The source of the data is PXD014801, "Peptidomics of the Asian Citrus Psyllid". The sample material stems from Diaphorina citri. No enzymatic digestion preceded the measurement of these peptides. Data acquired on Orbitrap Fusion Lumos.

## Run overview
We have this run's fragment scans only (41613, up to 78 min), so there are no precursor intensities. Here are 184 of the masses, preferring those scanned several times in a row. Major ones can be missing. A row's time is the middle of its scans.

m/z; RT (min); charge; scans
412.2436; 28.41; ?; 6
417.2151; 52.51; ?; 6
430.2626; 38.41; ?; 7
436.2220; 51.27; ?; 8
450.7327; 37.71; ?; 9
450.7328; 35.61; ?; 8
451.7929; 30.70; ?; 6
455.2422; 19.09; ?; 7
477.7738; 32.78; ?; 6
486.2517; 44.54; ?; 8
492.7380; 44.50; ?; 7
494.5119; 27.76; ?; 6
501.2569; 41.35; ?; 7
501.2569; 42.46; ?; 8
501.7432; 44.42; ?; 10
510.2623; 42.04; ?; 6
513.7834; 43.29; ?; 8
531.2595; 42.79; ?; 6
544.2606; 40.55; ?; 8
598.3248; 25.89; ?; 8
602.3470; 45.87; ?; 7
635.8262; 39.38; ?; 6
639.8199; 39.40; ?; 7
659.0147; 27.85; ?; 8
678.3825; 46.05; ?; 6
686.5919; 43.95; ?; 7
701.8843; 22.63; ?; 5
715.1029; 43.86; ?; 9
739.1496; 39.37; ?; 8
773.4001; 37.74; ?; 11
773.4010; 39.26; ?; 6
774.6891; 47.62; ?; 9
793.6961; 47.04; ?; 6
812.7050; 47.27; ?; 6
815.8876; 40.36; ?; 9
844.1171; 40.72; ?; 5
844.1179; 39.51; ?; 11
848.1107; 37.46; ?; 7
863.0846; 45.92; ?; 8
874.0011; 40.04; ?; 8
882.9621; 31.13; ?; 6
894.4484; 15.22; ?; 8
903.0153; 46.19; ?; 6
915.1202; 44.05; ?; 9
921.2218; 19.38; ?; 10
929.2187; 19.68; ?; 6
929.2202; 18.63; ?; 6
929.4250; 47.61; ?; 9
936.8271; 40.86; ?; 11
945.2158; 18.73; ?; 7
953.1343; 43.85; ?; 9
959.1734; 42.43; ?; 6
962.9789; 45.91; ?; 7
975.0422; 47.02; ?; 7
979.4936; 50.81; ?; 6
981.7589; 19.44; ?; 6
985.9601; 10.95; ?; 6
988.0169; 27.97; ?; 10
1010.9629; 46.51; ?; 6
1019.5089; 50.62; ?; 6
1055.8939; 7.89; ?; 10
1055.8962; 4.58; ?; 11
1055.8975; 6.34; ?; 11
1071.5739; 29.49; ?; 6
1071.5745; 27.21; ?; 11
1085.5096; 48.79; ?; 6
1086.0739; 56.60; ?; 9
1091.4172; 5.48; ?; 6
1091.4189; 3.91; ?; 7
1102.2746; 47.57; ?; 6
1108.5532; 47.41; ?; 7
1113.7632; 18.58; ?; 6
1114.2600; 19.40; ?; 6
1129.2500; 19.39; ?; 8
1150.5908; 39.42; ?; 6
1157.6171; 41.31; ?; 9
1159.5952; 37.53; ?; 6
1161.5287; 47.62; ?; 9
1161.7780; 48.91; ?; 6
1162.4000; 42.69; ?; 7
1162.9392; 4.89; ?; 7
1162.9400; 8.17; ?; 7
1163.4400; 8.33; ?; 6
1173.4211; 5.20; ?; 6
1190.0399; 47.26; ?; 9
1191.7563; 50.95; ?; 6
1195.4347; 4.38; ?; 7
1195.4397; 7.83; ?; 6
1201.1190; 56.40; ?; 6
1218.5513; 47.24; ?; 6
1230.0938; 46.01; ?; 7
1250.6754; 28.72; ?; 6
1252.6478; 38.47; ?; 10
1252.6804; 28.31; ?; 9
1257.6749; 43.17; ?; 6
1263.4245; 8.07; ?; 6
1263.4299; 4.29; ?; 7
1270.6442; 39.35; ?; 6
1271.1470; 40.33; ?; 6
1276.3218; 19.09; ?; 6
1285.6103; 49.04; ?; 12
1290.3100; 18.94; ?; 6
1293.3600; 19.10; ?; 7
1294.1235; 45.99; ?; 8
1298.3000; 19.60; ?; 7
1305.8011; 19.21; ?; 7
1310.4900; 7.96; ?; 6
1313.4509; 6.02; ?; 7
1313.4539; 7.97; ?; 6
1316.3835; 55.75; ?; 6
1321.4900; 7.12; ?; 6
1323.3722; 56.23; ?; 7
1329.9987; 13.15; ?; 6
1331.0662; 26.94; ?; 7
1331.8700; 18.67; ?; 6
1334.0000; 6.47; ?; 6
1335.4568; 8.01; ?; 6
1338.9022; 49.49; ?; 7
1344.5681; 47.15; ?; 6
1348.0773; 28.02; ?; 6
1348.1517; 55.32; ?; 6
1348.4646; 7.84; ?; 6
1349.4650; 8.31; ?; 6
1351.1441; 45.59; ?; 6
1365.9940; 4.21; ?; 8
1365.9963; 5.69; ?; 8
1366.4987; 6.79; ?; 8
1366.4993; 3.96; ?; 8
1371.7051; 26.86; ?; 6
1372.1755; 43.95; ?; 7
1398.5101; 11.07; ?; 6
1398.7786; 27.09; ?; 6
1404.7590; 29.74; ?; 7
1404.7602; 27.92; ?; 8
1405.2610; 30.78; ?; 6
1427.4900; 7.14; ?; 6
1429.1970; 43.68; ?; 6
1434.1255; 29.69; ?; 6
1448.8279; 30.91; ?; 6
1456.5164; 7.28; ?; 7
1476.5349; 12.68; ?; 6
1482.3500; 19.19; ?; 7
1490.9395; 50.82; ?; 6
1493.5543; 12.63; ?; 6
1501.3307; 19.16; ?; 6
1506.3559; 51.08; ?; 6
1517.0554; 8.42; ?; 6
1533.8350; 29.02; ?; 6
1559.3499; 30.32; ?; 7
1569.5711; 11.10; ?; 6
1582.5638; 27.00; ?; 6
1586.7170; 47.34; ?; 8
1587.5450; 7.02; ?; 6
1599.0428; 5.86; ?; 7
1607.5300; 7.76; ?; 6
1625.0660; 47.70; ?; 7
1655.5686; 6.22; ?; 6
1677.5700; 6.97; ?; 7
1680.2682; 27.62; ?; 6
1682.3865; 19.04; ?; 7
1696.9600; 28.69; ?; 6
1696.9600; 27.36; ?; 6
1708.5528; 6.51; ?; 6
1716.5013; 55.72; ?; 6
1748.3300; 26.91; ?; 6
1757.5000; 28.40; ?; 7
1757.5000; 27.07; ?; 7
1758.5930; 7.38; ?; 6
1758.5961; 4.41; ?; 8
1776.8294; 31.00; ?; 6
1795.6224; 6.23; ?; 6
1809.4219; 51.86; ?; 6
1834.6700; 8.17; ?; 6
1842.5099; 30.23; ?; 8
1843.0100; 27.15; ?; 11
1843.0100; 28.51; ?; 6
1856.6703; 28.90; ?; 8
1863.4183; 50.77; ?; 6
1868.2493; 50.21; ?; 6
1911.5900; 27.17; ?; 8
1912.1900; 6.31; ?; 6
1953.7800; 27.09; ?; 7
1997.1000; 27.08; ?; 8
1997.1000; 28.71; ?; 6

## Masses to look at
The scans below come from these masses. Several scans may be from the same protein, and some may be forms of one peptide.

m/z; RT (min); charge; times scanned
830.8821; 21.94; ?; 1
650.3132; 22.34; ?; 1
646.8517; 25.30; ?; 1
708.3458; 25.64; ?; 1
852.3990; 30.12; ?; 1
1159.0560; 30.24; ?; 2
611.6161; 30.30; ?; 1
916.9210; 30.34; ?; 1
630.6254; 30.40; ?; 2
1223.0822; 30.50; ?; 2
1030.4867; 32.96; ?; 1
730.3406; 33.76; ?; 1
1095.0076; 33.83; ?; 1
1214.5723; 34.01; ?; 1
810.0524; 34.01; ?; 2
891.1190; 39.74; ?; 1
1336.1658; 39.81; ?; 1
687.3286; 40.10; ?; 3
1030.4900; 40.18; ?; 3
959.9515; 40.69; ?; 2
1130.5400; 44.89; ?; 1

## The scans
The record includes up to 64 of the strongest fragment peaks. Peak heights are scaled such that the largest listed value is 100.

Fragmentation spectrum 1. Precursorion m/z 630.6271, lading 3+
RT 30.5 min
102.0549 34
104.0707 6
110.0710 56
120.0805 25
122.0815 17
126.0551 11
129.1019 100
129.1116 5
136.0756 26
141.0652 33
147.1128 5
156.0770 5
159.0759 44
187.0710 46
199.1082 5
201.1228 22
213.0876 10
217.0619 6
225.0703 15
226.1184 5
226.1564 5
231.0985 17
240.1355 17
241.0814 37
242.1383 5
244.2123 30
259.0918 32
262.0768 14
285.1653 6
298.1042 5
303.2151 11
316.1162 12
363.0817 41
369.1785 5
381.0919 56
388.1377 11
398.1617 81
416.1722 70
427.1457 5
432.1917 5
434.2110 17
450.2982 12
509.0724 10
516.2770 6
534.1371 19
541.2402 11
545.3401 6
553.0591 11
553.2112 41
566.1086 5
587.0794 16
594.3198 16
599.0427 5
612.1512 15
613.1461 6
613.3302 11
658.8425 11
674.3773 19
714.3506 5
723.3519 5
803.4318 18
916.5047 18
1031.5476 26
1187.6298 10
Peak identities: y1 = 147.1128, y2 = 303.2151, y4 = 545.3401, y5 = 674.3773, y6 = 803.4318, y7 = 916.5047, y8 = 1031.5476, y8(2+) = 516.2770, y10 = 1187.6298, y10(2+) = 594.3198, y11(2+) = 658.8425, y12(2+) = 723.3519, b2 = 187.0710, b3 = 316.1162, y1-H2O = 129.1019, y12-H2O(2+) = 714.3506, b3-H2O = 298.1042, b4-H2O = 427.1457, a2 = 159.0759, internal-EEE = 388.1377, E immonium = 102.0549
Rank 1: GEEEEEGVDLEELERK
Confidence in the match: 0.99

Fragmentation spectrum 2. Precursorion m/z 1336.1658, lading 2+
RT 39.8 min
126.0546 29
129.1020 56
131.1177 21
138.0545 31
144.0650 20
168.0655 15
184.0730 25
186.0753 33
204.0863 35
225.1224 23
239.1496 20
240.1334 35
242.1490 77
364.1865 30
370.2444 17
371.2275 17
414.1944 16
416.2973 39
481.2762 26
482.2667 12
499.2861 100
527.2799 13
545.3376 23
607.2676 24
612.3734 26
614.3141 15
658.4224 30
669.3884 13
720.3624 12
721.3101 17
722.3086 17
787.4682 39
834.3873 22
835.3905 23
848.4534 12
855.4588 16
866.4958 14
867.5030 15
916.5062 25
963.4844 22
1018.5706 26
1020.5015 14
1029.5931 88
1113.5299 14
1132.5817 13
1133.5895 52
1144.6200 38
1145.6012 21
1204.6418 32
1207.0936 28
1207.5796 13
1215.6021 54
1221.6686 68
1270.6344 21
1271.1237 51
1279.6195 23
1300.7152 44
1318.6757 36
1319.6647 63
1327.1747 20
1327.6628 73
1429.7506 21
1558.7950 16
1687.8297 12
Peak identities: y3 = 416.2973, y4 = 545.3376, y5 = 658.4224, y6 = 787.4682, y7 = 916.5062, y8 = 1029.5931, y9 = 1144.6200, y11 = 1300.7152, y12 = 1429.7506, y13 = 1558.7950, y14 = 1687.8297, y21(2+) = 1215.6021, y22(2+) = 1279.6195, b2 = 242.1490, b3 = 370.2444, b4 = 499.2861, b5 = 612.3734, b6 = 669.3884, b8 = 855.4588, b10 = 1113.5299, b22(2+) = 1270.6344, y21-NH3(2+) = 1207.0936, y22-NH3(2+) = 1271.1237, b2-NH3 = 225.1224, b4-H2O = 481.2762, b4-NH3 = 482.2667, prec-H2O(2+) = 1327.1747, prec-NH3(2+) = 1327.6628, internal-KEL = 371.2275
Rank 1: IQKELGGEEEEEGVDLEELERKI
Confidence in the match: 0.99

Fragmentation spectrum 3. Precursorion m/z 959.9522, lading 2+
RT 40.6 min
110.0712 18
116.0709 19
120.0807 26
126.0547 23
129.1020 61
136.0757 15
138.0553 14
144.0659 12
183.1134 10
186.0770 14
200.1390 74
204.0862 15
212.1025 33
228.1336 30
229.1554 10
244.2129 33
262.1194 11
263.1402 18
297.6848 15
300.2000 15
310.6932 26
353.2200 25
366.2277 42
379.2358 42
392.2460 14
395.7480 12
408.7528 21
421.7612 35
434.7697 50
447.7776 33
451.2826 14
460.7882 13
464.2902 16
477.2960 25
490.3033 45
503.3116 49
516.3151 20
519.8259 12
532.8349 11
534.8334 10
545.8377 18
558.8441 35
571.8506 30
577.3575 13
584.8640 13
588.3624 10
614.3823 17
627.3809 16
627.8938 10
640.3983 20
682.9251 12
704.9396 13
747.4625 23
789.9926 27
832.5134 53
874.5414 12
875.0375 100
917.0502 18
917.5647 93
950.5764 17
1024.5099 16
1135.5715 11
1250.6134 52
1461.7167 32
Peak identities: y1 = 116.0709, y2 = 263.1402, y9 = 1024.5099, y11 = 1250.6134, y13 = 1461.7167, b2 = 228.1336, y10-H2O = 1135.5715, a2 = 200.1390, F immonium = 120.0807
Rank 1: NIDDPNPESGTRVFNFP
Confidence in the match: 0.90

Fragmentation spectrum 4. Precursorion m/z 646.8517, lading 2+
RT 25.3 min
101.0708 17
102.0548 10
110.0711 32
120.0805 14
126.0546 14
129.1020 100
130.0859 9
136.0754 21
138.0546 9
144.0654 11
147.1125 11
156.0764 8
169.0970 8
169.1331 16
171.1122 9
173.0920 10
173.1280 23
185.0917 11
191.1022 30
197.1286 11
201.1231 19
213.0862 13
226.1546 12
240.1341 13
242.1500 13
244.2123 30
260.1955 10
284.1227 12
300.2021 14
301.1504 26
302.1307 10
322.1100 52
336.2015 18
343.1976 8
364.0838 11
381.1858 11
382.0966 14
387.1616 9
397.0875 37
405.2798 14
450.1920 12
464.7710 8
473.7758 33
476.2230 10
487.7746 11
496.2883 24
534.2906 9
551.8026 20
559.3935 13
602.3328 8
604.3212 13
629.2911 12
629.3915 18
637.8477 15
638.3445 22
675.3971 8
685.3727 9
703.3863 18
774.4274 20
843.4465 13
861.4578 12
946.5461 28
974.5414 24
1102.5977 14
Peak identities: y2 = 191.1022, b4 = 476.2230, b5 = 604.3212, b6 = 703.3863, b7 = 774.4274, b8 = 861.4578, b9 = 974.5414, b9(2+) = 487.7746, b10 = 1102.5977, b10(2+) = 551.8026, b11(2+) = 602.3328, y2-H2O = 173.0920, y3-H2O = 301.1504, y3-NH3 = 302.1307, b6-H2O = 685.3727, b6-H2O(2+) = 343.1976, b8-H2O = 843.4465, a6 = 675.3971, a9 = 946.5461, prec-H2O(2+) = 637.8477, prec-NH3(2+) = 638.3445, Q immonium = 101.0708, F immonium = 120.0805
Rank 1: GFRDKVASLQTA
Confidence in the match: 0.99

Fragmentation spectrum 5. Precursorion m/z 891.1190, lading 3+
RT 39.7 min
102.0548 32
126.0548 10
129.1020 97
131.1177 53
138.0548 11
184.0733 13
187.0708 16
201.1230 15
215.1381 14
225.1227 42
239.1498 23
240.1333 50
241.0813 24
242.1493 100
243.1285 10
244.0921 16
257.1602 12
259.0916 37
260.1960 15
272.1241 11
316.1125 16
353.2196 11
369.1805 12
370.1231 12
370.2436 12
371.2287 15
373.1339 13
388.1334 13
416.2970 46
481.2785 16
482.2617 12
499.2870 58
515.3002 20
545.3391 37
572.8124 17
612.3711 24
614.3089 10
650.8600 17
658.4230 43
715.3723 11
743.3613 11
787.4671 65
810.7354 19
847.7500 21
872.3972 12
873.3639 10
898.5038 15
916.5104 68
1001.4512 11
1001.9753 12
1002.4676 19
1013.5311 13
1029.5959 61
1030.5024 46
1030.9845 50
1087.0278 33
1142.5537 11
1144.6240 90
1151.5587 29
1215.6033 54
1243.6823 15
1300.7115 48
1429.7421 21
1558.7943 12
The same neutral mass as scan 2, at another charge and at about the same time. Recurring here: scan 2's y6, y7, y8, y9, y11, y12, y13 and y21(2+).
Peak identities: y2 = 260.1960, y3 = 416.2970, y4 = 545.3391, y5 = 658.4230, y6 = 787.4671, y7 = 916.5104, y8 = 1029.5959, y8(2+) = 515.3002, y9 = 1144.6240, y9(2+) = 572.8124, y10 = 1243.6823, y11 = 1300.7115, y11(2+) = 650.8600, y12 = 1429.7421, y12(2+) = 715.3723, y13 = 1558.7943, y17(2+) = 1001.9753, y19(2+) = 1087.0278, y20(2+) = 1151.5587, y21(2+) = 1215.6033, y21(3+) = 810.7354, b2 = 242.1493, b3 = 370.2436, b4 = 499.2870, b5 = 612.3711, y7-H2O = 898.5038, y20-H2O(2+) = 1142.5537, b2-NH3 = 225.1227, b3-NH3 = 353.2196, b4-H2O = 481.2785, b4-NH3 = 482.2617, internal-GE = 187.0708, internal-EE-H2O = 241.0813, internal-GGE = 244.0921, internal-QK = 257.1602, internal-EE = 259.0916, internal-GVD = 272.1241, internal-GEE = 316.1125, internal-EEE-H2O = 370.1231, internal-KEL = 371.2287, internal-GGEE = 373.1339, internal-EEE = 388.1334, E immonium = 102.0548
Rank 1: IQKELGGEEEEEGVDLEELERKI
Confidence in the match: 0.99

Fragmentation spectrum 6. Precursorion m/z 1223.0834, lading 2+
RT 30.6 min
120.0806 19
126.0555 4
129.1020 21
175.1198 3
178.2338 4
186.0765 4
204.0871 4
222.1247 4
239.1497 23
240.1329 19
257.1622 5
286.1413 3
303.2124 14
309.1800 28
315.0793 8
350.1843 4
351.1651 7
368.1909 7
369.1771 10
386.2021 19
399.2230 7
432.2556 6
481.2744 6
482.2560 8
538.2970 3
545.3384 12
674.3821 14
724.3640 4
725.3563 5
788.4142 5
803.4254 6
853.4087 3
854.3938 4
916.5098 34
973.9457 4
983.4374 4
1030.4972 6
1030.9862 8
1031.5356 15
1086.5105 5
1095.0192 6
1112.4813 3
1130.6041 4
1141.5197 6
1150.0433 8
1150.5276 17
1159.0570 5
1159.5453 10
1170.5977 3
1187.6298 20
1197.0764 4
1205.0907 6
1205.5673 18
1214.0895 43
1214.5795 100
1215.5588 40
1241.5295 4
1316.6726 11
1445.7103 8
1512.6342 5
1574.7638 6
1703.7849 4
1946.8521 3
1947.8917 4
Against scan 2, this peptide measures about 226.16 Da lighter. Shifted by that mass: scan 2's b5 to 386.2021 (b3 here), y5 to 432.2556 (y3 here), y8 to 803.4254 (y6 here).
Peak identities: y2 = 303.2124, y3 = 432.2556, y4 = 545.3384, y5 = 674.3821, y6 = 803.4254, y7 = 916.5098, y8 = 1031.5356, y9 = 1130.6041, y10 = 1187.6298, y11 = 1316.6726, y12 = 1445.7103, y13 = 1574.7638, y14 = 1703.7849, y17 = 1946.8521, y17(2+) = 973.9457, y18(2+) = 1030.4972, y19(2+) = 1095.0192, y20(2+) = 1159.0570, b2 = 257.1622, b3 = 386.2021, b20(2+) = 1150.0433, y1-H2O = 129.1020, y10-NH3 = 1170.5977, y19-NH3(2+) = 1086.5105, y20-NH3(2+) = 1150.5276, b2-H2O = 239.1497, b2-NH3 = 240.1329, b3-H2O = 368.1909, b3-NH3 = 369.1771, b4-H2O = 481.2744, b4-NH3 = 482.2560, b5-H2O = 538.2970, b7-H2O = 724.3640, b7-NH3 = 725.3563, b8-H2O = 853.4087, b8-NH3 = 854.3938, b9-NH3 = 983.4374, b10-NH3 = 1112.4813, b11-NH3 = 1241.5295, b14-NH3 = 1512.6342, b20-NH3(2+) = 1141.5197, prec-H2O(2+) = 1214.0895, prec-NH3(2+) = 1214.5795, internal-EGV = 286.1413
Rank 1: QKELGGEEEEEGVDLEELERK
Confidence in the match: 0.99

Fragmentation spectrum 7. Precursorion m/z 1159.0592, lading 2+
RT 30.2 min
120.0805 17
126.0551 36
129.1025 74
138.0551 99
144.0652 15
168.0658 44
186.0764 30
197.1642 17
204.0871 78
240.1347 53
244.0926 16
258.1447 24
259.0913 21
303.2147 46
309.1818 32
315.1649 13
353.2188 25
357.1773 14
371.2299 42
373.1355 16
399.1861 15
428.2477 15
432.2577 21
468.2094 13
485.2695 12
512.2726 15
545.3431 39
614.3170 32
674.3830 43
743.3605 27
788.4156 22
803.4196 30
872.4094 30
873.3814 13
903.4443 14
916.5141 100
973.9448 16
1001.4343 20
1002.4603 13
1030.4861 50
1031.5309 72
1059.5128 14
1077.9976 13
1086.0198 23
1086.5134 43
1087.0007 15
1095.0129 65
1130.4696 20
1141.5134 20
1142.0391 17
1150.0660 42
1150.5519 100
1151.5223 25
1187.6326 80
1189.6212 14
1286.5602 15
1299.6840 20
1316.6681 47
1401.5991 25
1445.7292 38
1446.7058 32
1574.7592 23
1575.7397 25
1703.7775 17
Relative to scan 6, this peptide measures about 128.05 Da lighter. Shared peaks include scan 6's y10, y11, y12, y13, y14, y17(2+), y18(2+) and y19(2+). Moved by the same mass, divided by the ion's charge: that scan's b20(2+) to 1086.0198 (b19(2+) here).
Peak identities: y2 = 303.2147, y3 = 432.2577, y4 = 545.3431, y5 = 674.3830, y6 = 803.4196, y7 = 916.5141, y8 = 1031.5309, y10 = 1187.6326, y11 = 1316.6681, y12 = 1445.7292, y13 = 1574.7592, y14 = 1703.7775, y17(2+) = 973.9448, y18(2+) = 1030.4861, y19(2+) = 1095.0129, b2 = 258.1447, b3 = 371.2299, b4 = 428.2477, b5 = 485.2695, b6 = 614.3170, b7 = 743.3605, b8 = 872.4094, b9 = 1001.4343, b10 = 1130.4696, b12 = 1286.5602, b13 = 1401.5991, b19(2+) = 1086.0198, y1-H2O = 129.1025, y19-NH3(2+) = 1086.5134, b2-H2O = 240.1347, b3-H2O = 353.2188, prec-H2O(2+) = 1150.0660, prec-NH3(2+) = 1150.5519, internal-GGE = 244.0926, internal-EE = 259.0913, internal-ELGG = 357.1773, internal-GGEE = 373.1355
Rank 1: KELGGEEEEEGVDLEELERK
Confidence in the match: 0.99

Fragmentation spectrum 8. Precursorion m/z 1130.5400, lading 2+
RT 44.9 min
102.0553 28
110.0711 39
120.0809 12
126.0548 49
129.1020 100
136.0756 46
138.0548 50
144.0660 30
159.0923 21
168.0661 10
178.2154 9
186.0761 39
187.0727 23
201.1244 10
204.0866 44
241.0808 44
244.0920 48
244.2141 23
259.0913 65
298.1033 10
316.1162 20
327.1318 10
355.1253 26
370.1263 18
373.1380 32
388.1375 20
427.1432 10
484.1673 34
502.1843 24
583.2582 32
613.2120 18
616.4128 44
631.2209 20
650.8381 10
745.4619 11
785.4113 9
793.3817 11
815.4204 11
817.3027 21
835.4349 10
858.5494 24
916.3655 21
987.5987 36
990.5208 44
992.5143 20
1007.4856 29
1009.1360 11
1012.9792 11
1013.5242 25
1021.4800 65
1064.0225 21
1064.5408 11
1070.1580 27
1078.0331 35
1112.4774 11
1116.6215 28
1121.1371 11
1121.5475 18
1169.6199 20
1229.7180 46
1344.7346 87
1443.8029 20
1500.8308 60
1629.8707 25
Peak identities: y5 = 616.4128, y6 = 745.4619, y7 = 858.5494, y8 = 987.5987, y9 = 1116.6215, y10 = 1229.7180, y11 = 1344.7346, y12 = 1443.8029, y13 = 1500.8308, y14 = 1629.8707, b3 = 244.0920, b4 = 373.1380, b5 = 502.1843, b6 = 631.2209, b9 = 916.3655, b18(2+) = 1021.4800, b19(2+) = 1078.0331, y2-H2O = 201.1244, b4-H2O = 355.1253, b5-H2O = 484.1673, b6-H2O = 613.2120, b18-NH3(2+) = 1012.9792, prec-H2O(2+) = 1121.5475, internal-GE = 187.0727, internal-EE-H2O = 241.0808, internal-EE = 259.0913, internal-GEE-H2O = 298.1033, internal-GEE = 316.1162, internal-EEE-H2O = 370.1263, internal-EEE = 388.1375, E immonium = 102.0553
Rank 1: GGEEEEEGVDLEELERKIIS
Confidence in the match: 0.99

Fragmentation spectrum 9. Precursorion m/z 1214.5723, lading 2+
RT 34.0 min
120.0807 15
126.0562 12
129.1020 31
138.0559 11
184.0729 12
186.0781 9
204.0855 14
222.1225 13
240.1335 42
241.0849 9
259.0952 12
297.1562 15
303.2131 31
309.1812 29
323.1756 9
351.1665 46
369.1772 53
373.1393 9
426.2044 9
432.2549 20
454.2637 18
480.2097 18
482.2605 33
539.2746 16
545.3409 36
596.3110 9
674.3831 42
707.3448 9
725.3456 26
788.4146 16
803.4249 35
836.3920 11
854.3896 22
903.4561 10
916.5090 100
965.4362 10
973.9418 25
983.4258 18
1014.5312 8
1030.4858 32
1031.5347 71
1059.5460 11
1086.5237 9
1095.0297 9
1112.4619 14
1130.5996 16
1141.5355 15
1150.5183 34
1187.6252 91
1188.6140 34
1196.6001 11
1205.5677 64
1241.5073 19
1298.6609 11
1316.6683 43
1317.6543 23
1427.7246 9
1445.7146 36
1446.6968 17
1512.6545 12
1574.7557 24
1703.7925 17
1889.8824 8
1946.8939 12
Compared with scan 6, the neutral mass is about 17.02 Da lighter. The peaks in common include scan 6's y10, y11, y12, y13, y14, y17, y17(2+) and y18(2+). Moved by the same mass: that scan's b2 to 240.1335, b3 to 369.1772.
Peak identities: y2 = 303.2131, y3 = 432.2549, y4 = 545.3409, y5 = 674.3831, y6 = 803.4249, y7 = 916.5090, y8 = 1031.5347, y9 = 1130.5996, y10 = 1187.6252, y11 = 1316.6683, y12 = 1445.7146, y13 = 1574.7557, y14 = 1703.7925, y16 = 1889.8824, y17 = 1946.8939, y17(2+) = 973.9418, y18(2+) = 1030.4858, b2 = 240.1335, b3 = 369.1772, b4 = 482.2605, b5 = 539.2746, b6 = 596.3110, b7 = 725.3456, b8 = 854.3896, b9 = 983.4258, b10 = 1112.4619, b11 = 1241.5073, y1-H2O = 129.1020, y11-H2O = 1298.6609, b2-H2O = 222.1225, b3-H2O = 351.1665, b7-H2O = 707.3448, a4 = 454.2637, prec-H2O(2+) = 1205.5677
Rank 1: [-17.0265]-QKELGGEEEEEGVDLEELERK
Confidence in the match: 0.99

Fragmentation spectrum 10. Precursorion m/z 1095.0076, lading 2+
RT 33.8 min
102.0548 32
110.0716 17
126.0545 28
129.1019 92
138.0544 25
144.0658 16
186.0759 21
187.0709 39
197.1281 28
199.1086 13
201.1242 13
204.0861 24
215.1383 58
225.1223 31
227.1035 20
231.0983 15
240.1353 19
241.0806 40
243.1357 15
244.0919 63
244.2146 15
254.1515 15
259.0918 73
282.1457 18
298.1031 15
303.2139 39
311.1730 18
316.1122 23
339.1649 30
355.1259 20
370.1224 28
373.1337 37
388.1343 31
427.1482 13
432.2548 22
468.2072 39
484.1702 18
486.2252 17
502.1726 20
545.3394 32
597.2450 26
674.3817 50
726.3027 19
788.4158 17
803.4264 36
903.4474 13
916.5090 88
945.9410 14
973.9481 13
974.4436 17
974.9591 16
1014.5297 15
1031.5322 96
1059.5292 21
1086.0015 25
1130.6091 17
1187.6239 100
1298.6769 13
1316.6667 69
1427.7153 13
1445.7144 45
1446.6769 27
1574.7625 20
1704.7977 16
Compared with scan 7, this peptide measures about 128.10 Da lighter. Shared peaks include that scan's y6, y7, y8, y10, y11, y12, y13 and y17(2+). Moved by the same mass: that scan's b6 to 486.2252 (b5 here).
Peak identities: y2 = 303.2139, y3 = 432.2548, y4 = 545.3394, y5 = 674.3817, y6 = 803.4264, y7 = 916.5090, y8 = 1031.5322, y9 = 1130.6091, y10 = 1187.6239, y11 = 1316.6667, y12 = 1445.7144, y13 = 1574.7625, y17(2+) = 973.9481, b2 = 243.1357, b5 = 486.2252, y1-H2O = 129.1019, y11-H2O = 1298.6769, y12-H2O = 1427.7153, b2-H2O = 225.1223, b3-H2O = 282.1457, b4-H2O = 339.1649, b5-H2O = 468.2072, b6-H2O = 597.2450, b7-H2O = 726.3027, a1 = 102.0548, a2 = 215.1383, prec-H2O(2+) = 1086.0015, internal-GE = 187.0709, internal-EE-CO = 231.0983, internal-EE-H2O = 241.0806, internal-GGE = 244.0919, internal-EE = 259.0918, internal-GEE-H2O = 298.1031, internal-GEE = 316.1122, internal-EEE-H2O = 370.1224, internal-GGEE = 373.1337, internal-EEE = 388.1343, y17(2+) 13C = 974.4436
Rank 1: ELGGEEEEEGVDLEELERK
Confidence in the match: 0.99

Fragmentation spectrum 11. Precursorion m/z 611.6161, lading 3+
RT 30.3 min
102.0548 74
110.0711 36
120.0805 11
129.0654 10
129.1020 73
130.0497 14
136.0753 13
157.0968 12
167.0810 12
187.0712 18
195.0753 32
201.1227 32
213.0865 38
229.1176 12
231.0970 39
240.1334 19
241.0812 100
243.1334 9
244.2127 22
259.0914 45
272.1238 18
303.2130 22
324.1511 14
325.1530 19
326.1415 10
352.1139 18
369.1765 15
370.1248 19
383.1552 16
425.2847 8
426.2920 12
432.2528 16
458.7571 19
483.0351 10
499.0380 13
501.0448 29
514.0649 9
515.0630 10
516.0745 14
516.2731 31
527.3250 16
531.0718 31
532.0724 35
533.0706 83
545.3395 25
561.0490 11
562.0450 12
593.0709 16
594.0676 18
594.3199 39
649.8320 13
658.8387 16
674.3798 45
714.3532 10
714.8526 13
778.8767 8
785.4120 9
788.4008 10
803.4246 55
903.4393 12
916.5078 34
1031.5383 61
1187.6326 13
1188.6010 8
Relative to scan 1, the neutral mass is about 57.03 Da lighter. Recurring here: scan 1's y5, y6, y7, y8, y8(2+), y10, y10(2+) and y11(2+).
Peak identities: y2 = 303.2130, y3 = 432.2528, y4 = 545.3395, y5 = 674.3798, y6 = 803.4246, y7 = 916.5078, y7(2+) = 458.7571, y8 = 1031.5383, y8(2+) = 516.2731, y10 = 1187.6326, y10(2+) = 594.3199, y11(2+) = 658.8387, b2 = 259.0914, y1-H2O = 129.1020, y4-H2O = 527.3250, y6-H2O = 785.4120, y11-H2O(2+) = 649.8320, y12-H2O(2+) = 714.3532, y12-NH3(2+) = 714.8526, y13-H2O(2+) = 778.8767, b2-H2O = 241.0812, b3-H2O = 370.1248, a1 = 102.0548, a2 = 231.0970, internal-GV = 157.0968, internal-EG = 187.0712, internal-DL-CO = 201.1227, internal-DL = 229.1176, internal-LE = 243.1334, internal-GVD = 272.1238
Rank 1: EEEEEGVDLEELERK
Confidence in the match: 0.99

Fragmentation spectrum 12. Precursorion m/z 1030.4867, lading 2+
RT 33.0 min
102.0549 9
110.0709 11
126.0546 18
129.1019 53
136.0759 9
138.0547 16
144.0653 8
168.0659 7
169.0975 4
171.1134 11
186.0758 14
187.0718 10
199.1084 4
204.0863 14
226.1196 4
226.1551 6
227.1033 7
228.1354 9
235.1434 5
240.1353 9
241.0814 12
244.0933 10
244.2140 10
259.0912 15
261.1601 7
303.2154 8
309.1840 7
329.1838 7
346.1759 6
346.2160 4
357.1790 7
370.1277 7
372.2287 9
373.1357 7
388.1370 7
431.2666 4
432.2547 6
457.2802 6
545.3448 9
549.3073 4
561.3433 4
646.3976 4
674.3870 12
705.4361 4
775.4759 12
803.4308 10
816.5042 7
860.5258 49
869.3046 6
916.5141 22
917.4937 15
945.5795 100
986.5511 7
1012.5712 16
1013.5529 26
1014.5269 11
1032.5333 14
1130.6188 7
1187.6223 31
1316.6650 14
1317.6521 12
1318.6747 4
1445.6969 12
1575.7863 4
Compared with scan 10, this peptide measures about 129.04 Da lighter. Shared peaks include scan 10's y3, y4, y5, y6, y7, y9, y10 and y11. Shifted by that mass: scan 10's b5 to 357.1790 (b4 here).
Peak identities: y2 = 303.2154, y3 = 432.2547, y4 = 545.3448, y5 = 674.3870, y6 = 803.4308, y7 = 916.5141, y9 = 1130.6188, y10 = 1187.6223, y11 = 1316.6650, b2 = 171.1134, b3 = 228.1354, b4 = 357.1790, y1-H2O = 129.1019, a4 = 329.1838, internal-GGE = 244.0933, internal-EEE-H2O = 370.1277, internal-GGEE = 373.1357, internal-EEE = 388.1370, E immonium = 102.0549
Rank 1: LGGEEEEEGVDLEELERK
Confidence in the match: 0.99

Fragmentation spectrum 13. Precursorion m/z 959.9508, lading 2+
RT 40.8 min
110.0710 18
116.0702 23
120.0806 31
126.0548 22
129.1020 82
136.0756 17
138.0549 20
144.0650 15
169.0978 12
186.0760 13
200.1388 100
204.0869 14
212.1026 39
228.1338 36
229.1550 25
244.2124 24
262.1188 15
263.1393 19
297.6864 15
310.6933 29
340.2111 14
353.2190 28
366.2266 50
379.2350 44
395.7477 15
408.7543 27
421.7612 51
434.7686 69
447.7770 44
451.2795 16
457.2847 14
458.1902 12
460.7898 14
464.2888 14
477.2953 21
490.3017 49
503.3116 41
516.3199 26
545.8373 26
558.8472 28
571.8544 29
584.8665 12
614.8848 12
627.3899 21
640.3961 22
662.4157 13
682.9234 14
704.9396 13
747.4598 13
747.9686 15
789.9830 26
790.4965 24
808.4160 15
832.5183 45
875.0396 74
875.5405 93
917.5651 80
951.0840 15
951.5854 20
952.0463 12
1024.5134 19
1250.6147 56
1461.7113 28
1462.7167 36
Same precursor as scan 3 and at about the same time. Shared peaks include scan 3's b2, y1, y2, y9, y11 and y13.
Peak identities: y1 = 116.0702, y2 = 263.1393, y9 = 1024.5134, y11 = 1250.6147, y13 = 1461.7113, b2 = 228.1338, b4 = 458.1902, a2 = 200.1388, F immonium = 120.0806, y13 13C = 1462.7167
Rank 1: NIDDPNPESGTRVFNFP
Confidence in the match: 0.90

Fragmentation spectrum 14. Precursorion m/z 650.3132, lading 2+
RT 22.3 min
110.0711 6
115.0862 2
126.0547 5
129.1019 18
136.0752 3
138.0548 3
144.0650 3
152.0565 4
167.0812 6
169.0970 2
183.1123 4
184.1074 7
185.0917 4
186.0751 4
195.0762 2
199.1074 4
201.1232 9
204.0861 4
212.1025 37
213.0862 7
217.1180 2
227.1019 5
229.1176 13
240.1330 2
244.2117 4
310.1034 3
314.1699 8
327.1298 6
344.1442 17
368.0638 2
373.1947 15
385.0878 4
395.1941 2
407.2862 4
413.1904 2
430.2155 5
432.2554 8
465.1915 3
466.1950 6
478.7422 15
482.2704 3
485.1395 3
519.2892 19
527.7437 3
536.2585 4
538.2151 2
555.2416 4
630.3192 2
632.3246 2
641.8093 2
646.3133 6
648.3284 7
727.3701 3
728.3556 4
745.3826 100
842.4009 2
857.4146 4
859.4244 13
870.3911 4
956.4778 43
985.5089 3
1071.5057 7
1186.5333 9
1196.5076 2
Peak identities: y4 = 432.2554, y5 = 519.2892, y6 = 648.3284, y7 = 745.3826, y7(2+) = 373.1947, y8 = 859.4244, y8(2+) = 430.2155, y9 = 956.4778, y9(2+) = 478.7422, y10 = 1071.5057, y10(2+) = 536.2585, y11 = 1186.5333, b2 = 229.1176, b3 = 344.1442, b5 = 555.2416, y6-H2O = 630.3192, y7-H2O = 727.3701, y7-NH3 = 728.3556, y8-NH3 = 842.4009, y10-NH3(2+) = 527.7437, b5-NH3 = 538.2151, a2 = 201.1232, internal-PN-CO = 184.1074, internal-DP-CO = 185.0917, internal-PE-CO = 199.1074, internal-PN = 212.1025, internal-DP = 213.0862, internal-PE = 227.1019, internal-DPN = 327.1298
Rank 1: IDDPNPESGTRV
Confidence in the match: 0.99

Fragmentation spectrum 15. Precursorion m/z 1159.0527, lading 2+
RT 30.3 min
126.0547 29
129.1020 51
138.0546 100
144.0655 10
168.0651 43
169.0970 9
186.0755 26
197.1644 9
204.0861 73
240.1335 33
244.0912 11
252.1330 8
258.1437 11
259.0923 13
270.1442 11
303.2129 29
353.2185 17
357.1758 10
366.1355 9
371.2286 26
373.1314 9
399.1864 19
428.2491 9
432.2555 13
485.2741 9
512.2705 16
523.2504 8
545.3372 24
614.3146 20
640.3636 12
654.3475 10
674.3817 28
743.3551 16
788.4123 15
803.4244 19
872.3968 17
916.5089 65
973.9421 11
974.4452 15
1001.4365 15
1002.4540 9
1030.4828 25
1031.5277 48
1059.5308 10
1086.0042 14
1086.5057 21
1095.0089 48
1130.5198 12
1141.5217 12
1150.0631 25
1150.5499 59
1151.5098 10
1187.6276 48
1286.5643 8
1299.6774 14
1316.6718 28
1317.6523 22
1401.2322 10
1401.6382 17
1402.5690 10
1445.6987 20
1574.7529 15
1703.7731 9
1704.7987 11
The same precursor as scan 7 and at about the same time. The peaks in common include that scan's y10, y11, y12, y13, y14, y17(2+), y18(2+) and y19(2+).
Peak identities: y2 = 303.2129, y3 = 432.2555, y4 = 545.3372, y5 = 674.3817, y6 = 803.4244, y7 = 916.5089, y8 = 1031.5277, y10 = 1187.6276, y11 = 1316.6718, y12 = 1445.6987, y13 = 1574.7529, y14 = 1703.7731, y17(2+) = 973.9421, y18(2+) = 1030.4828, y19(2+) = 1095.0089, b2 = 258.1437, b3 = 371.2286, b4 = 428.2491, b5 = 485.2741, b6 = 614.3146, b7 = 743.3551, b8 = 872.3968, b9 = 1001.4365, b12 = 1286.5643, b19(2+) = 1086.0042, y1-H2O = 129.1020, b2-H2O = 240.1335, b3-H2O = 353.2185, prec-NH3(2+) = 1150.5499, internal-GGE = 244.0912, internal-EE = 259.0923, internal-ELGG = 357.1758, internal-GGEE = 373.1314, y17(2+) 13C = 974.4452, b19(2+) 13C = 1086.5057
Rank 1: KELGGEEEEEGVDLEELERK
Confidence in the match: 0.99

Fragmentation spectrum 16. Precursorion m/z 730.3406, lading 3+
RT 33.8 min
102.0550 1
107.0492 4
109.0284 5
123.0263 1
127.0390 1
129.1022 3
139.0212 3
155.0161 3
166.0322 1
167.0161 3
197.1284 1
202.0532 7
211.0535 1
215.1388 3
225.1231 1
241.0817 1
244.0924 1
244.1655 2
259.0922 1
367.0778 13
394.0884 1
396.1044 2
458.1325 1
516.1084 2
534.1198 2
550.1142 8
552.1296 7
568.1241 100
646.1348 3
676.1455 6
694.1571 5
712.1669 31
Peak identities: y1-H2O = 129.1022, b2-H2O = 225.1231, a1 = 102.0550, a2 = 215.1388
Rank 1: ELGGEEEEEGVDLEELERK
Confidence in the match: 0.60

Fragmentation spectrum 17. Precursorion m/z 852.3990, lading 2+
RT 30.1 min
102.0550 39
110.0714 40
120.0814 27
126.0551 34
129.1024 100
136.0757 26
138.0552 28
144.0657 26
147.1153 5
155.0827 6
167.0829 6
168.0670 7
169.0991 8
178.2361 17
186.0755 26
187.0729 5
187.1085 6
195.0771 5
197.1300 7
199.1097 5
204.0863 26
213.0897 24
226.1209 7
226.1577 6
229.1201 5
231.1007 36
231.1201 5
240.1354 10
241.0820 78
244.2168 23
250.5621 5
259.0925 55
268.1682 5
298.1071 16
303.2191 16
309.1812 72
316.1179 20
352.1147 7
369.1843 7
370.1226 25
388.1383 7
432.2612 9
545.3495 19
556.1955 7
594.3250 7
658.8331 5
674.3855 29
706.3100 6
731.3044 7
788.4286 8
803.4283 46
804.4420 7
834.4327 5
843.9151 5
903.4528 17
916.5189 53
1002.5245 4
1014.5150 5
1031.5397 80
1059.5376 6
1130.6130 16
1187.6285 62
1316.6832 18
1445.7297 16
Against scan 11, the neutral mass is about 129.04 Da lighter. The peaks in common include that scan's y4, y5, y6, y7, y8, y10, y10(2+) and y11(2+).
Peak identities: y1 = 147.1153, y2 = 303.2191, y3 = 432.2612, y4 = 545.3495, y5 = 674.3855, y6 = 803.4283, y7 = 916.5189, y8 = 1031.5397, y9 = 1130.6130, y10 = 1187.6285, y10(2+) = 594.3250, y11 = 1316.6832, y11(2+) = 658.8331, y12 = 1445.7297, b2 = 259.0925, b3 = 388.1383, y1-H2O = 129.1024, y8-NH3 = 1014.5150, b2-H2O = 241.0820, b3-H2O = 370.1226, b5-H2O = 556.1955, a1 = 102.0550, a2 = 231.1007, internal-EG = 187.0729, internal-DL = 229.1201, internal-EEG-H2O = 298.1071, internal-EEG = 316.1179
Rank 1: EEEEGVDLEELERK
Confidence in the match: 0.99

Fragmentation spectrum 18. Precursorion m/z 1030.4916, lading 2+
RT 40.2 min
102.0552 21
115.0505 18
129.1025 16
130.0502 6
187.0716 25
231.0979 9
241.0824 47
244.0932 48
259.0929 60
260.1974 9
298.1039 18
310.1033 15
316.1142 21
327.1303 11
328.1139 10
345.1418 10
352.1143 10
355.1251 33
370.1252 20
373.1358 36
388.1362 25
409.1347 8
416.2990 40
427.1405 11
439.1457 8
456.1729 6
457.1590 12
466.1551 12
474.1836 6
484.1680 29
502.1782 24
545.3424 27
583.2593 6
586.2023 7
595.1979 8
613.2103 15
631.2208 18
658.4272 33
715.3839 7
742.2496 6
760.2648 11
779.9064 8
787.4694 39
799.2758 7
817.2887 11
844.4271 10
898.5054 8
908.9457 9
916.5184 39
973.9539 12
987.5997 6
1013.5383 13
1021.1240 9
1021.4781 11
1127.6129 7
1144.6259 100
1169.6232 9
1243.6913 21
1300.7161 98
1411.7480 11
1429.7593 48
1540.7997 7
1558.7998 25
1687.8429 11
Against scan 8, the neutral mass is about 200.10 Da lighter. Recurring here: scan 8's b3, b4, b5 and b6. Moved by the same mass: scan 8's y9 to 916.5184 (y7 here), y11 to 1144.6259 (y9 here), y12 to 1243.6913 (y10 here), y13 to 1300.7161 (y11 here), y14 to 1429.7593 (y12 here).
Peak identities: y2 = 260.1974, y3 = 416.2990, y4 = 545.3424, y5 = 658.4272, y6 = 787.4694, y7 = 916.5184, y9 = 1144.6259, y10 = 1243.6913, y11 = 1300.7161, y12 = 1429.7593, y12(2+) = 715.3839, y13 = 1558.7998, y13(2+) = 779.9064, y14 = 1687.8429, y14(2+) = 844.4271, y15(2+) = 908.9457, b2 = 115.0505, b3 = 244.0932, b4 = 373.1358, b5 = 502.1782, b6 = 631.2208, b7 = 760.2648, b8 = 817.2887, y7-H2O = 898.5054, y12-H2O = 1411.7480, y13-H2O = 1540.7997, b4-H2O = 355.1251, b5-H2O = 484.1680, b6-H2O = 613.2103, b7-H2O = 742.2496, b8-H2O = 799.2758, a4 = 345.1418, a5 = 474.1836, prec-H2O(2+) = 1021.4781, internal-GE = 187.0716, internal-EE-CO = 231.0979, internal-EE-H2O = 241.0824, internal-EE = 259.0929, internal-GEE-H2O = 298.1039, internal-GEE = 316.1142, internal-EEE-H2O = 370.1252, internal-EEE = 388.1362, E immonium = 102.0552
Rank 1: GGEEEEEGVDLEELERKI
Confidence in the match: 0.99

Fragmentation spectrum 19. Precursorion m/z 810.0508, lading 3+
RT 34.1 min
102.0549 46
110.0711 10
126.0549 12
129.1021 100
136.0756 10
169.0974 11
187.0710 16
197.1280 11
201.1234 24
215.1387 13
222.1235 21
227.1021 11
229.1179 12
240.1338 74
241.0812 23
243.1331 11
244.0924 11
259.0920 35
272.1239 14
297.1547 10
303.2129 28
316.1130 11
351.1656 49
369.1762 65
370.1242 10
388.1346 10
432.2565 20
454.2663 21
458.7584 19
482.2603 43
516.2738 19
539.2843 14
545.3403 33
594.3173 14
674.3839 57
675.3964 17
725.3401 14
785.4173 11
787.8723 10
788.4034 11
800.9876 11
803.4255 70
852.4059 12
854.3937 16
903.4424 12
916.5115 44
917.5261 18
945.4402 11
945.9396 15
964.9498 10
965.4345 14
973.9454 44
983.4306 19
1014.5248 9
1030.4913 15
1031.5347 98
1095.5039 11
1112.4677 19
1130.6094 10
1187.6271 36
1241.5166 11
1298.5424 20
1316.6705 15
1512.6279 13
Same neutral mass as scan 9, in a different charge state and at about the same time. Shared peaks include that scan's y6, y7, y8, y9, y10, y11, y17(2+) and y18(2+).
Peak identities: y2 = 303.2129, y3 = 432.2565, y4 = 545.3403, y5 = 674.3839, y6 = 803.4255, y7 = 916.5115, y7(2+) = 458.7584, y8 = 1031.5347, y8(2+) = 516.2738, y9 = 1130.6094, y10 = 1187.6271, y10(2+) = 594.3173, y11 = 1316.6705, y13(2+) = 787.8723, y14(2+) = 852.4059, y16(2+) = 945.4402, y17(2+) = 973.9454, y18(2+) = 1030.4913, b2 = 240.1338, b3 = 369.1762, b4 = 482.2603, b5 = 539.2843, b7 = 725.3401, b8 = 854.3937, b9 = 983.4306, b10 = 1112.4677, b11 = 1241.5166, b12 = 1298.5424, b14 = 1512.6279, y1-H2O = 129.1021, y6-H2O = 785.4173, y17-H2O(2+) = 964.9498, b2-H2O = 222.1235, b3-H2O = 351.1656, a4 = 454.2663, internal-GE = 187.0710, internal-DL-CO = 201.1234, internal-EL-CO = 215.1387, internal-DL = 229.1179, internal-EE-H2O = 241.0812, internal-EL = 243.1331, internal-GGE = 244.0924, internal-EE = 259.0920, internal-GVD = 272.1239, internal-GEE = 316.1130, internal-EEE-H2O = 370.1242, internal-EEE = 388.1346, E immonium = 102.0549, y16(2+) 13C = 945.9396
Rank 1: [-17.0265]-QKELGGEEEEEGVDLEELERK
Confidence in the match: 0.99

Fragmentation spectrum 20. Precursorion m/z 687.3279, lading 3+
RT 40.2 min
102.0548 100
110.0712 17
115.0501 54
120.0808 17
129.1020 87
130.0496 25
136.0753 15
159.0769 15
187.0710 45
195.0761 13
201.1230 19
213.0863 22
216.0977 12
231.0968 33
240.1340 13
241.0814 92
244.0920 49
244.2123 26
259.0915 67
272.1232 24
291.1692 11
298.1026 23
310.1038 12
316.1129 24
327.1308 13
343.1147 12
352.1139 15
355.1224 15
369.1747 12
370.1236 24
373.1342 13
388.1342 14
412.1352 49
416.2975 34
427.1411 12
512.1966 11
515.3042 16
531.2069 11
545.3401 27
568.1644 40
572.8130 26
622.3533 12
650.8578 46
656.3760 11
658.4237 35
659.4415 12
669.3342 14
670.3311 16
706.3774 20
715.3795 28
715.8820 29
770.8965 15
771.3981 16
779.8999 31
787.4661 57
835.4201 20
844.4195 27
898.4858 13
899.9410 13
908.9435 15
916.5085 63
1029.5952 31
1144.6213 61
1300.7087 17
Same neutral mass as scan 18, at another charge and at about the same time. Recurring here: that scan's y6, y7, y9, y11, y12(2+), y13(2+), y14(2+) and y15(2+).
Peak identities: y3 = 416.2975, y4 = 545.3401, y5 = 658.4237, y6 = 787.4661, y7 = 916.5085, y8 = 1029.5952, y8(2+) = 515.3042, y9 = 1144.6213, y9(2+) = 572.8130, y10(2+) = 622.3533, y11 = 1300.7087, y11(2+) = 650.8578, y12(2+) = 715.3795, y13(2+) = 779.8999, y14(2+) = 844.4195, y15(2+) = 908.9435, b2 = 115.0501, b3 = 244.0920, b4 = 373.1342, y12-H2O(2+) = 706.3774, y13-H2O(2+) = 770.8965, y14-H2O(2+) = 835.4201, y15-H2O(2+) = 899.9410, b4-H2O = 355.1224, a3 = 216.0977, internal-GE-CO = 159.0769, internal-GE = 187.0710, internal-EE-CO = 231.0968, internal-EE-H2O = 241.0814, internal-EE = 259.0915, internal-GVD = 272.1232, internal-GEE-H2O = 298.1026, internal-GEE = 316.1129, internal-EEE-H2O = 370.1236, internal-EEE = 388.1342, E immonium = 102.0548, y12(2+) 13C = 715.8820, y13-H2O(2+) 13C = 771.3981
Rank 1: GGEEEEEGVDLEELERKI
Confidence in the match: 0.99

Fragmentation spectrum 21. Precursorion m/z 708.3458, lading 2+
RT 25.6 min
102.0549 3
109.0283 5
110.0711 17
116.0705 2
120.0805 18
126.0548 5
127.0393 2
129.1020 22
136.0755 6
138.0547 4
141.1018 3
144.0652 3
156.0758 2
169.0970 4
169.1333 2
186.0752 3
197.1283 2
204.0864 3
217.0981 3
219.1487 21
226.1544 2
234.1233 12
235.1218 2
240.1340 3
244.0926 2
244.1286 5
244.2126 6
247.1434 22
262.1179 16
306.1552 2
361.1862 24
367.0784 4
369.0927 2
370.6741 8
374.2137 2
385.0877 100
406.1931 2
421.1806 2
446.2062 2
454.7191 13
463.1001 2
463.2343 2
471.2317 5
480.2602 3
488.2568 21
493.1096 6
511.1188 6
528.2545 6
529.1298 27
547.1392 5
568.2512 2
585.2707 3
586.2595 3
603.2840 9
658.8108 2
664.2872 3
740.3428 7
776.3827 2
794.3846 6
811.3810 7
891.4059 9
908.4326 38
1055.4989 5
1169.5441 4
Peak identities: y5 = 488.2568, y6 = 603.2840, y7 = 740.3428, y7(2+) = 370.6741, y8 = 811.3810, y8(2+) = 406.1931, y9 = 908.4326, y9(2+) = 454.7191, y10 = 1055.4989, y10(2+) = 528.2545, y11 = 1169.5441, y11(2+) = 585.2707, y12(2+) = 658.8108, b2 = 247.1434, b3 = 361.1862, y5-NH3 = 471.2317, y6-NH3 = 586.2595, y9-NH3 = 891.4059, y9-NH3(2+) = 446.2062, a2 = 219.1487, internal-PA-CO = 141.1018, internal-PA = 169.0970, internal-FN-CO = 234.1233, internal-DGA = 244.0926, internal-FN = 262.1179, internal-PAH = 306.1552, internal-PAHD = 421.1806, H immonium = 110.0711, F immonium = 120.0805
Rank 1: VFNFPAHDGAARN
Confidence in the match: 0.99

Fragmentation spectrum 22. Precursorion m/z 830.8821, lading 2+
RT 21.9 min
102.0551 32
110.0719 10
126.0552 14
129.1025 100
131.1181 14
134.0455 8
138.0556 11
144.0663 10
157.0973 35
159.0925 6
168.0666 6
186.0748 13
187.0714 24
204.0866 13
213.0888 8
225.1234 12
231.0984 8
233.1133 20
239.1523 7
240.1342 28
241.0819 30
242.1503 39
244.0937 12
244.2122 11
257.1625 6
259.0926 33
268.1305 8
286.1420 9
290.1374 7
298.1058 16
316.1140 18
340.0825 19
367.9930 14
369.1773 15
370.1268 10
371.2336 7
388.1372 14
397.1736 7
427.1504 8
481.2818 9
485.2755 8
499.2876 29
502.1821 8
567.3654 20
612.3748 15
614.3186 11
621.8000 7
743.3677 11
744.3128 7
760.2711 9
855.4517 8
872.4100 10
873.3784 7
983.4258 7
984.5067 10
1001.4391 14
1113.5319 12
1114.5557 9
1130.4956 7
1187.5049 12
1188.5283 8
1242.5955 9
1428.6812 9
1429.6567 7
Compared with scan 2, the neutral mass is about 1010.57 Da lighter. The peaks in common include that scan's b2, b4, b5, b8 and b10.
Peak identities: y1 = 134.0455, y2 = 233.1133, y3 = 290.1374, b2 = 242.1503, b4 = 499.2876, b5 = 612.3748, b8 = 855.4517, b9 = 984.5067, b10 = 1113.5319, b11 = 1242.5955, b11(2+) = 621.8000, b13 = 1428.6812, b2-NH3 = 225.1234, b4-H2O = 481.2818, internal-GGE = 244.0937, internal-EGV-H2O = 268.1305, internal-EGV = 286.1420, internal-GEE-H2O = 298.1058, internal-GEE = 316.1140, internal-EEE-H2O = 370.1268, internal-KEL = 371.2336, internal-EEE = 388.1372, E immonium = 102.0551
Rank 1: IQKELGGEEEEEGVD
Confidence in the match: 0.99

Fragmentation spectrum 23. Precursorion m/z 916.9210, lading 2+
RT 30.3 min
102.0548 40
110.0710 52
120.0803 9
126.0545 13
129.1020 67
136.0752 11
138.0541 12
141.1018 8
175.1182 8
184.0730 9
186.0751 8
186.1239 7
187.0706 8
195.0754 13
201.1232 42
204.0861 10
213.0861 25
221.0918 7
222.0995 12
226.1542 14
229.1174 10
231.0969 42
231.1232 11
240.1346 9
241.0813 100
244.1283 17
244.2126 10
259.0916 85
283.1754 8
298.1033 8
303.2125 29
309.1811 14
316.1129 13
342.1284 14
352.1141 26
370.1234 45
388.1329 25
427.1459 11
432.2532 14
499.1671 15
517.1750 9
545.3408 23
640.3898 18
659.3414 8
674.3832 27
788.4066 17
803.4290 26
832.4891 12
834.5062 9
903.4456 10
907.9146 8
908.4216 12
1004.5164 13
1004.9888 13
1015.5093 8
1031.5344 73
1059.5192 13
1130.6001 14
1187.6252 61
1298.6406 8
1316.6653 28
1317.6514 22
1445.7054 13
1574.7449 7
The same neutral mass as scan 11, at another charge and at about the same time. Recurring here: that scan's b2, y2, y3, y4, y5, y6, y8 and y10.
Peak identities: y2 = 303.2125, y3 = 432.2532, y4 = 545.3408, y5 = 674.3832, y6 = 803.4290, y8 = 1031.5344, y9 = 1130.6001, y10 = 1187.6252, y11 = 1316.6653, y12 = 1445.7054, y13 = 1574.7449, b2 = 259.0916, b3 = 388.1329, b4 = 517.1750, y1-H2O = 129.1020, y11-H2O = 1298.6406, b2-H2O = 241.0813, b3-H2O = 370.1234, b4-H2O = 499.1671, a1 = 102.0548, a2 = 231.0969, prec-H2O(2+) = 907.9146, internal-EG = 187.0706, internal-DL-CO = 201.1232, internal-DL = 229.1174, internal-EEG-H2O = 298.1033, internal-EEG = 316.1129, prec-H2O(2+) 13C = 908.4216
Rank 1: EEEEEGVDLEELERK
Confidence in the match: 0.99

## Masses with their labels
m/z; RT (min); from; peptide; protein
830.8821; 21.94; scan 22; IQKELGGEEEEEGVD; Lon protease homolog (A0A1S4ELY5)
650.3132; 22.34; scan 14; IDDPNPESGTRV; Uncharacterized protein LOC103513319 (A0A1S3D806)
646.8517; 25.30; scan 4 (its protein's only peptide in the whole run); GFRDKVASLQTA; AT (A0A2U9PG07) (rests on one peptide)
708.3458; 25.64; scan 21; VFNFPAHDGAARN; Uncharacterized protein LOC103513319 (A0A1S3D806)
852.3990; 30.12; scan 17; EEEEGVDLEELERK; Lon protease homolog (A0A1S4ELY5)
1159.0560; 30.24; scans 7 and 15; KELGGEEEEEGVDLEELERK; Lon protease homolog (A0A1S4ELY5)
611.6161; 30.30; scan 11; EEEEEGVDLEELERK; Lon protease homolog (A0A1S4ELY5)
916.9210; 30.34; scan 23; EEEEEGVDLEELERK; Lon protease homolog (A0A1S4ELY5)
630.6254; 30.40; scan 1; GEEEEEGVDLEELERK; Lon protease homolog (A0A1S4ELY5)
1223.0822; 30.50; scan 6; QKELGGEEEEEGVDLEELERK; Lon protease homolog (A0A1S4ELY5)
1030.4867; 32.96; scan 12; LGGEEEEEGVDLEELERK; Lon protease homolog (A0A1S4ELY5)
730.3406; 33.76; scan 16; ELGGEEEEEGVDLEELERK (uncertain); Lon protease homolog (A0A1S4ELY5), if the peptide is right
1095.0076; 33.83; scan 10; ELGGEEEEEGVDLEELERK; Lon protease homolog (A0A1S4ELY5)
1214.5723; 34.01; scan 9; [-17.0265]-QKELGGEEEEEGVDLEELERK; Lon protease homolog (A0A1S4ELY5)
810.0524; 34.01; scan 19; [-17.0265]-QKELGGEEEEEGVDLEELERK; Lon protease homolog (A0A1S4ELY5)
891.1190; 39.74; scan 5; IQKELGGEEEEEGVDLEELERKI; Lon protease homolog (A0A1S4ELY5)
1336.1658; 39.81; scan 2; IQKELGGEEEEEGVDLEELERKI; Lon protease homolog (A0A1S4ELY5)
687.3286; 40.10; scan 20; GGEEEEEGVDLEELERKI; Lon protease homolog (A0A1S4ELY5)
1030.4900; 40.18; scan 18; GGEEEEEGVDLEELERKI; Lon protease homolog (A0A1S4ELY5)
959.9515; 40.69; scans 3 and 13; NIDDPNPESGTRVFNFP; Uncharacterized protein LOC103513319 (A0A1S3D806)
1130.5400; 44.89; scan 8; GGEEEEEGVDLEELERKIIS; Lon protease homolog (A0A1S4ELY5)

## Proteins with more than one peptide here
- Scans 1, 2, 5, 6, 7, 8, 9, 10, 11, 12, 15, 17, 18, 19, 20, 22 and 23: 11 peptides of Lon protease homolog (LOC103517923, A0A1S4ELY5). These scans cover residues 122-146 of its 665 residues. Scan 16 may belong here too.
- Scans 3, 13, 14 and 21: 3 peptides of Uncharacterized protein LOC103513319 (LOC103513319, A0A1S3D806). These scans cover residues 49-73 of its 115 residues.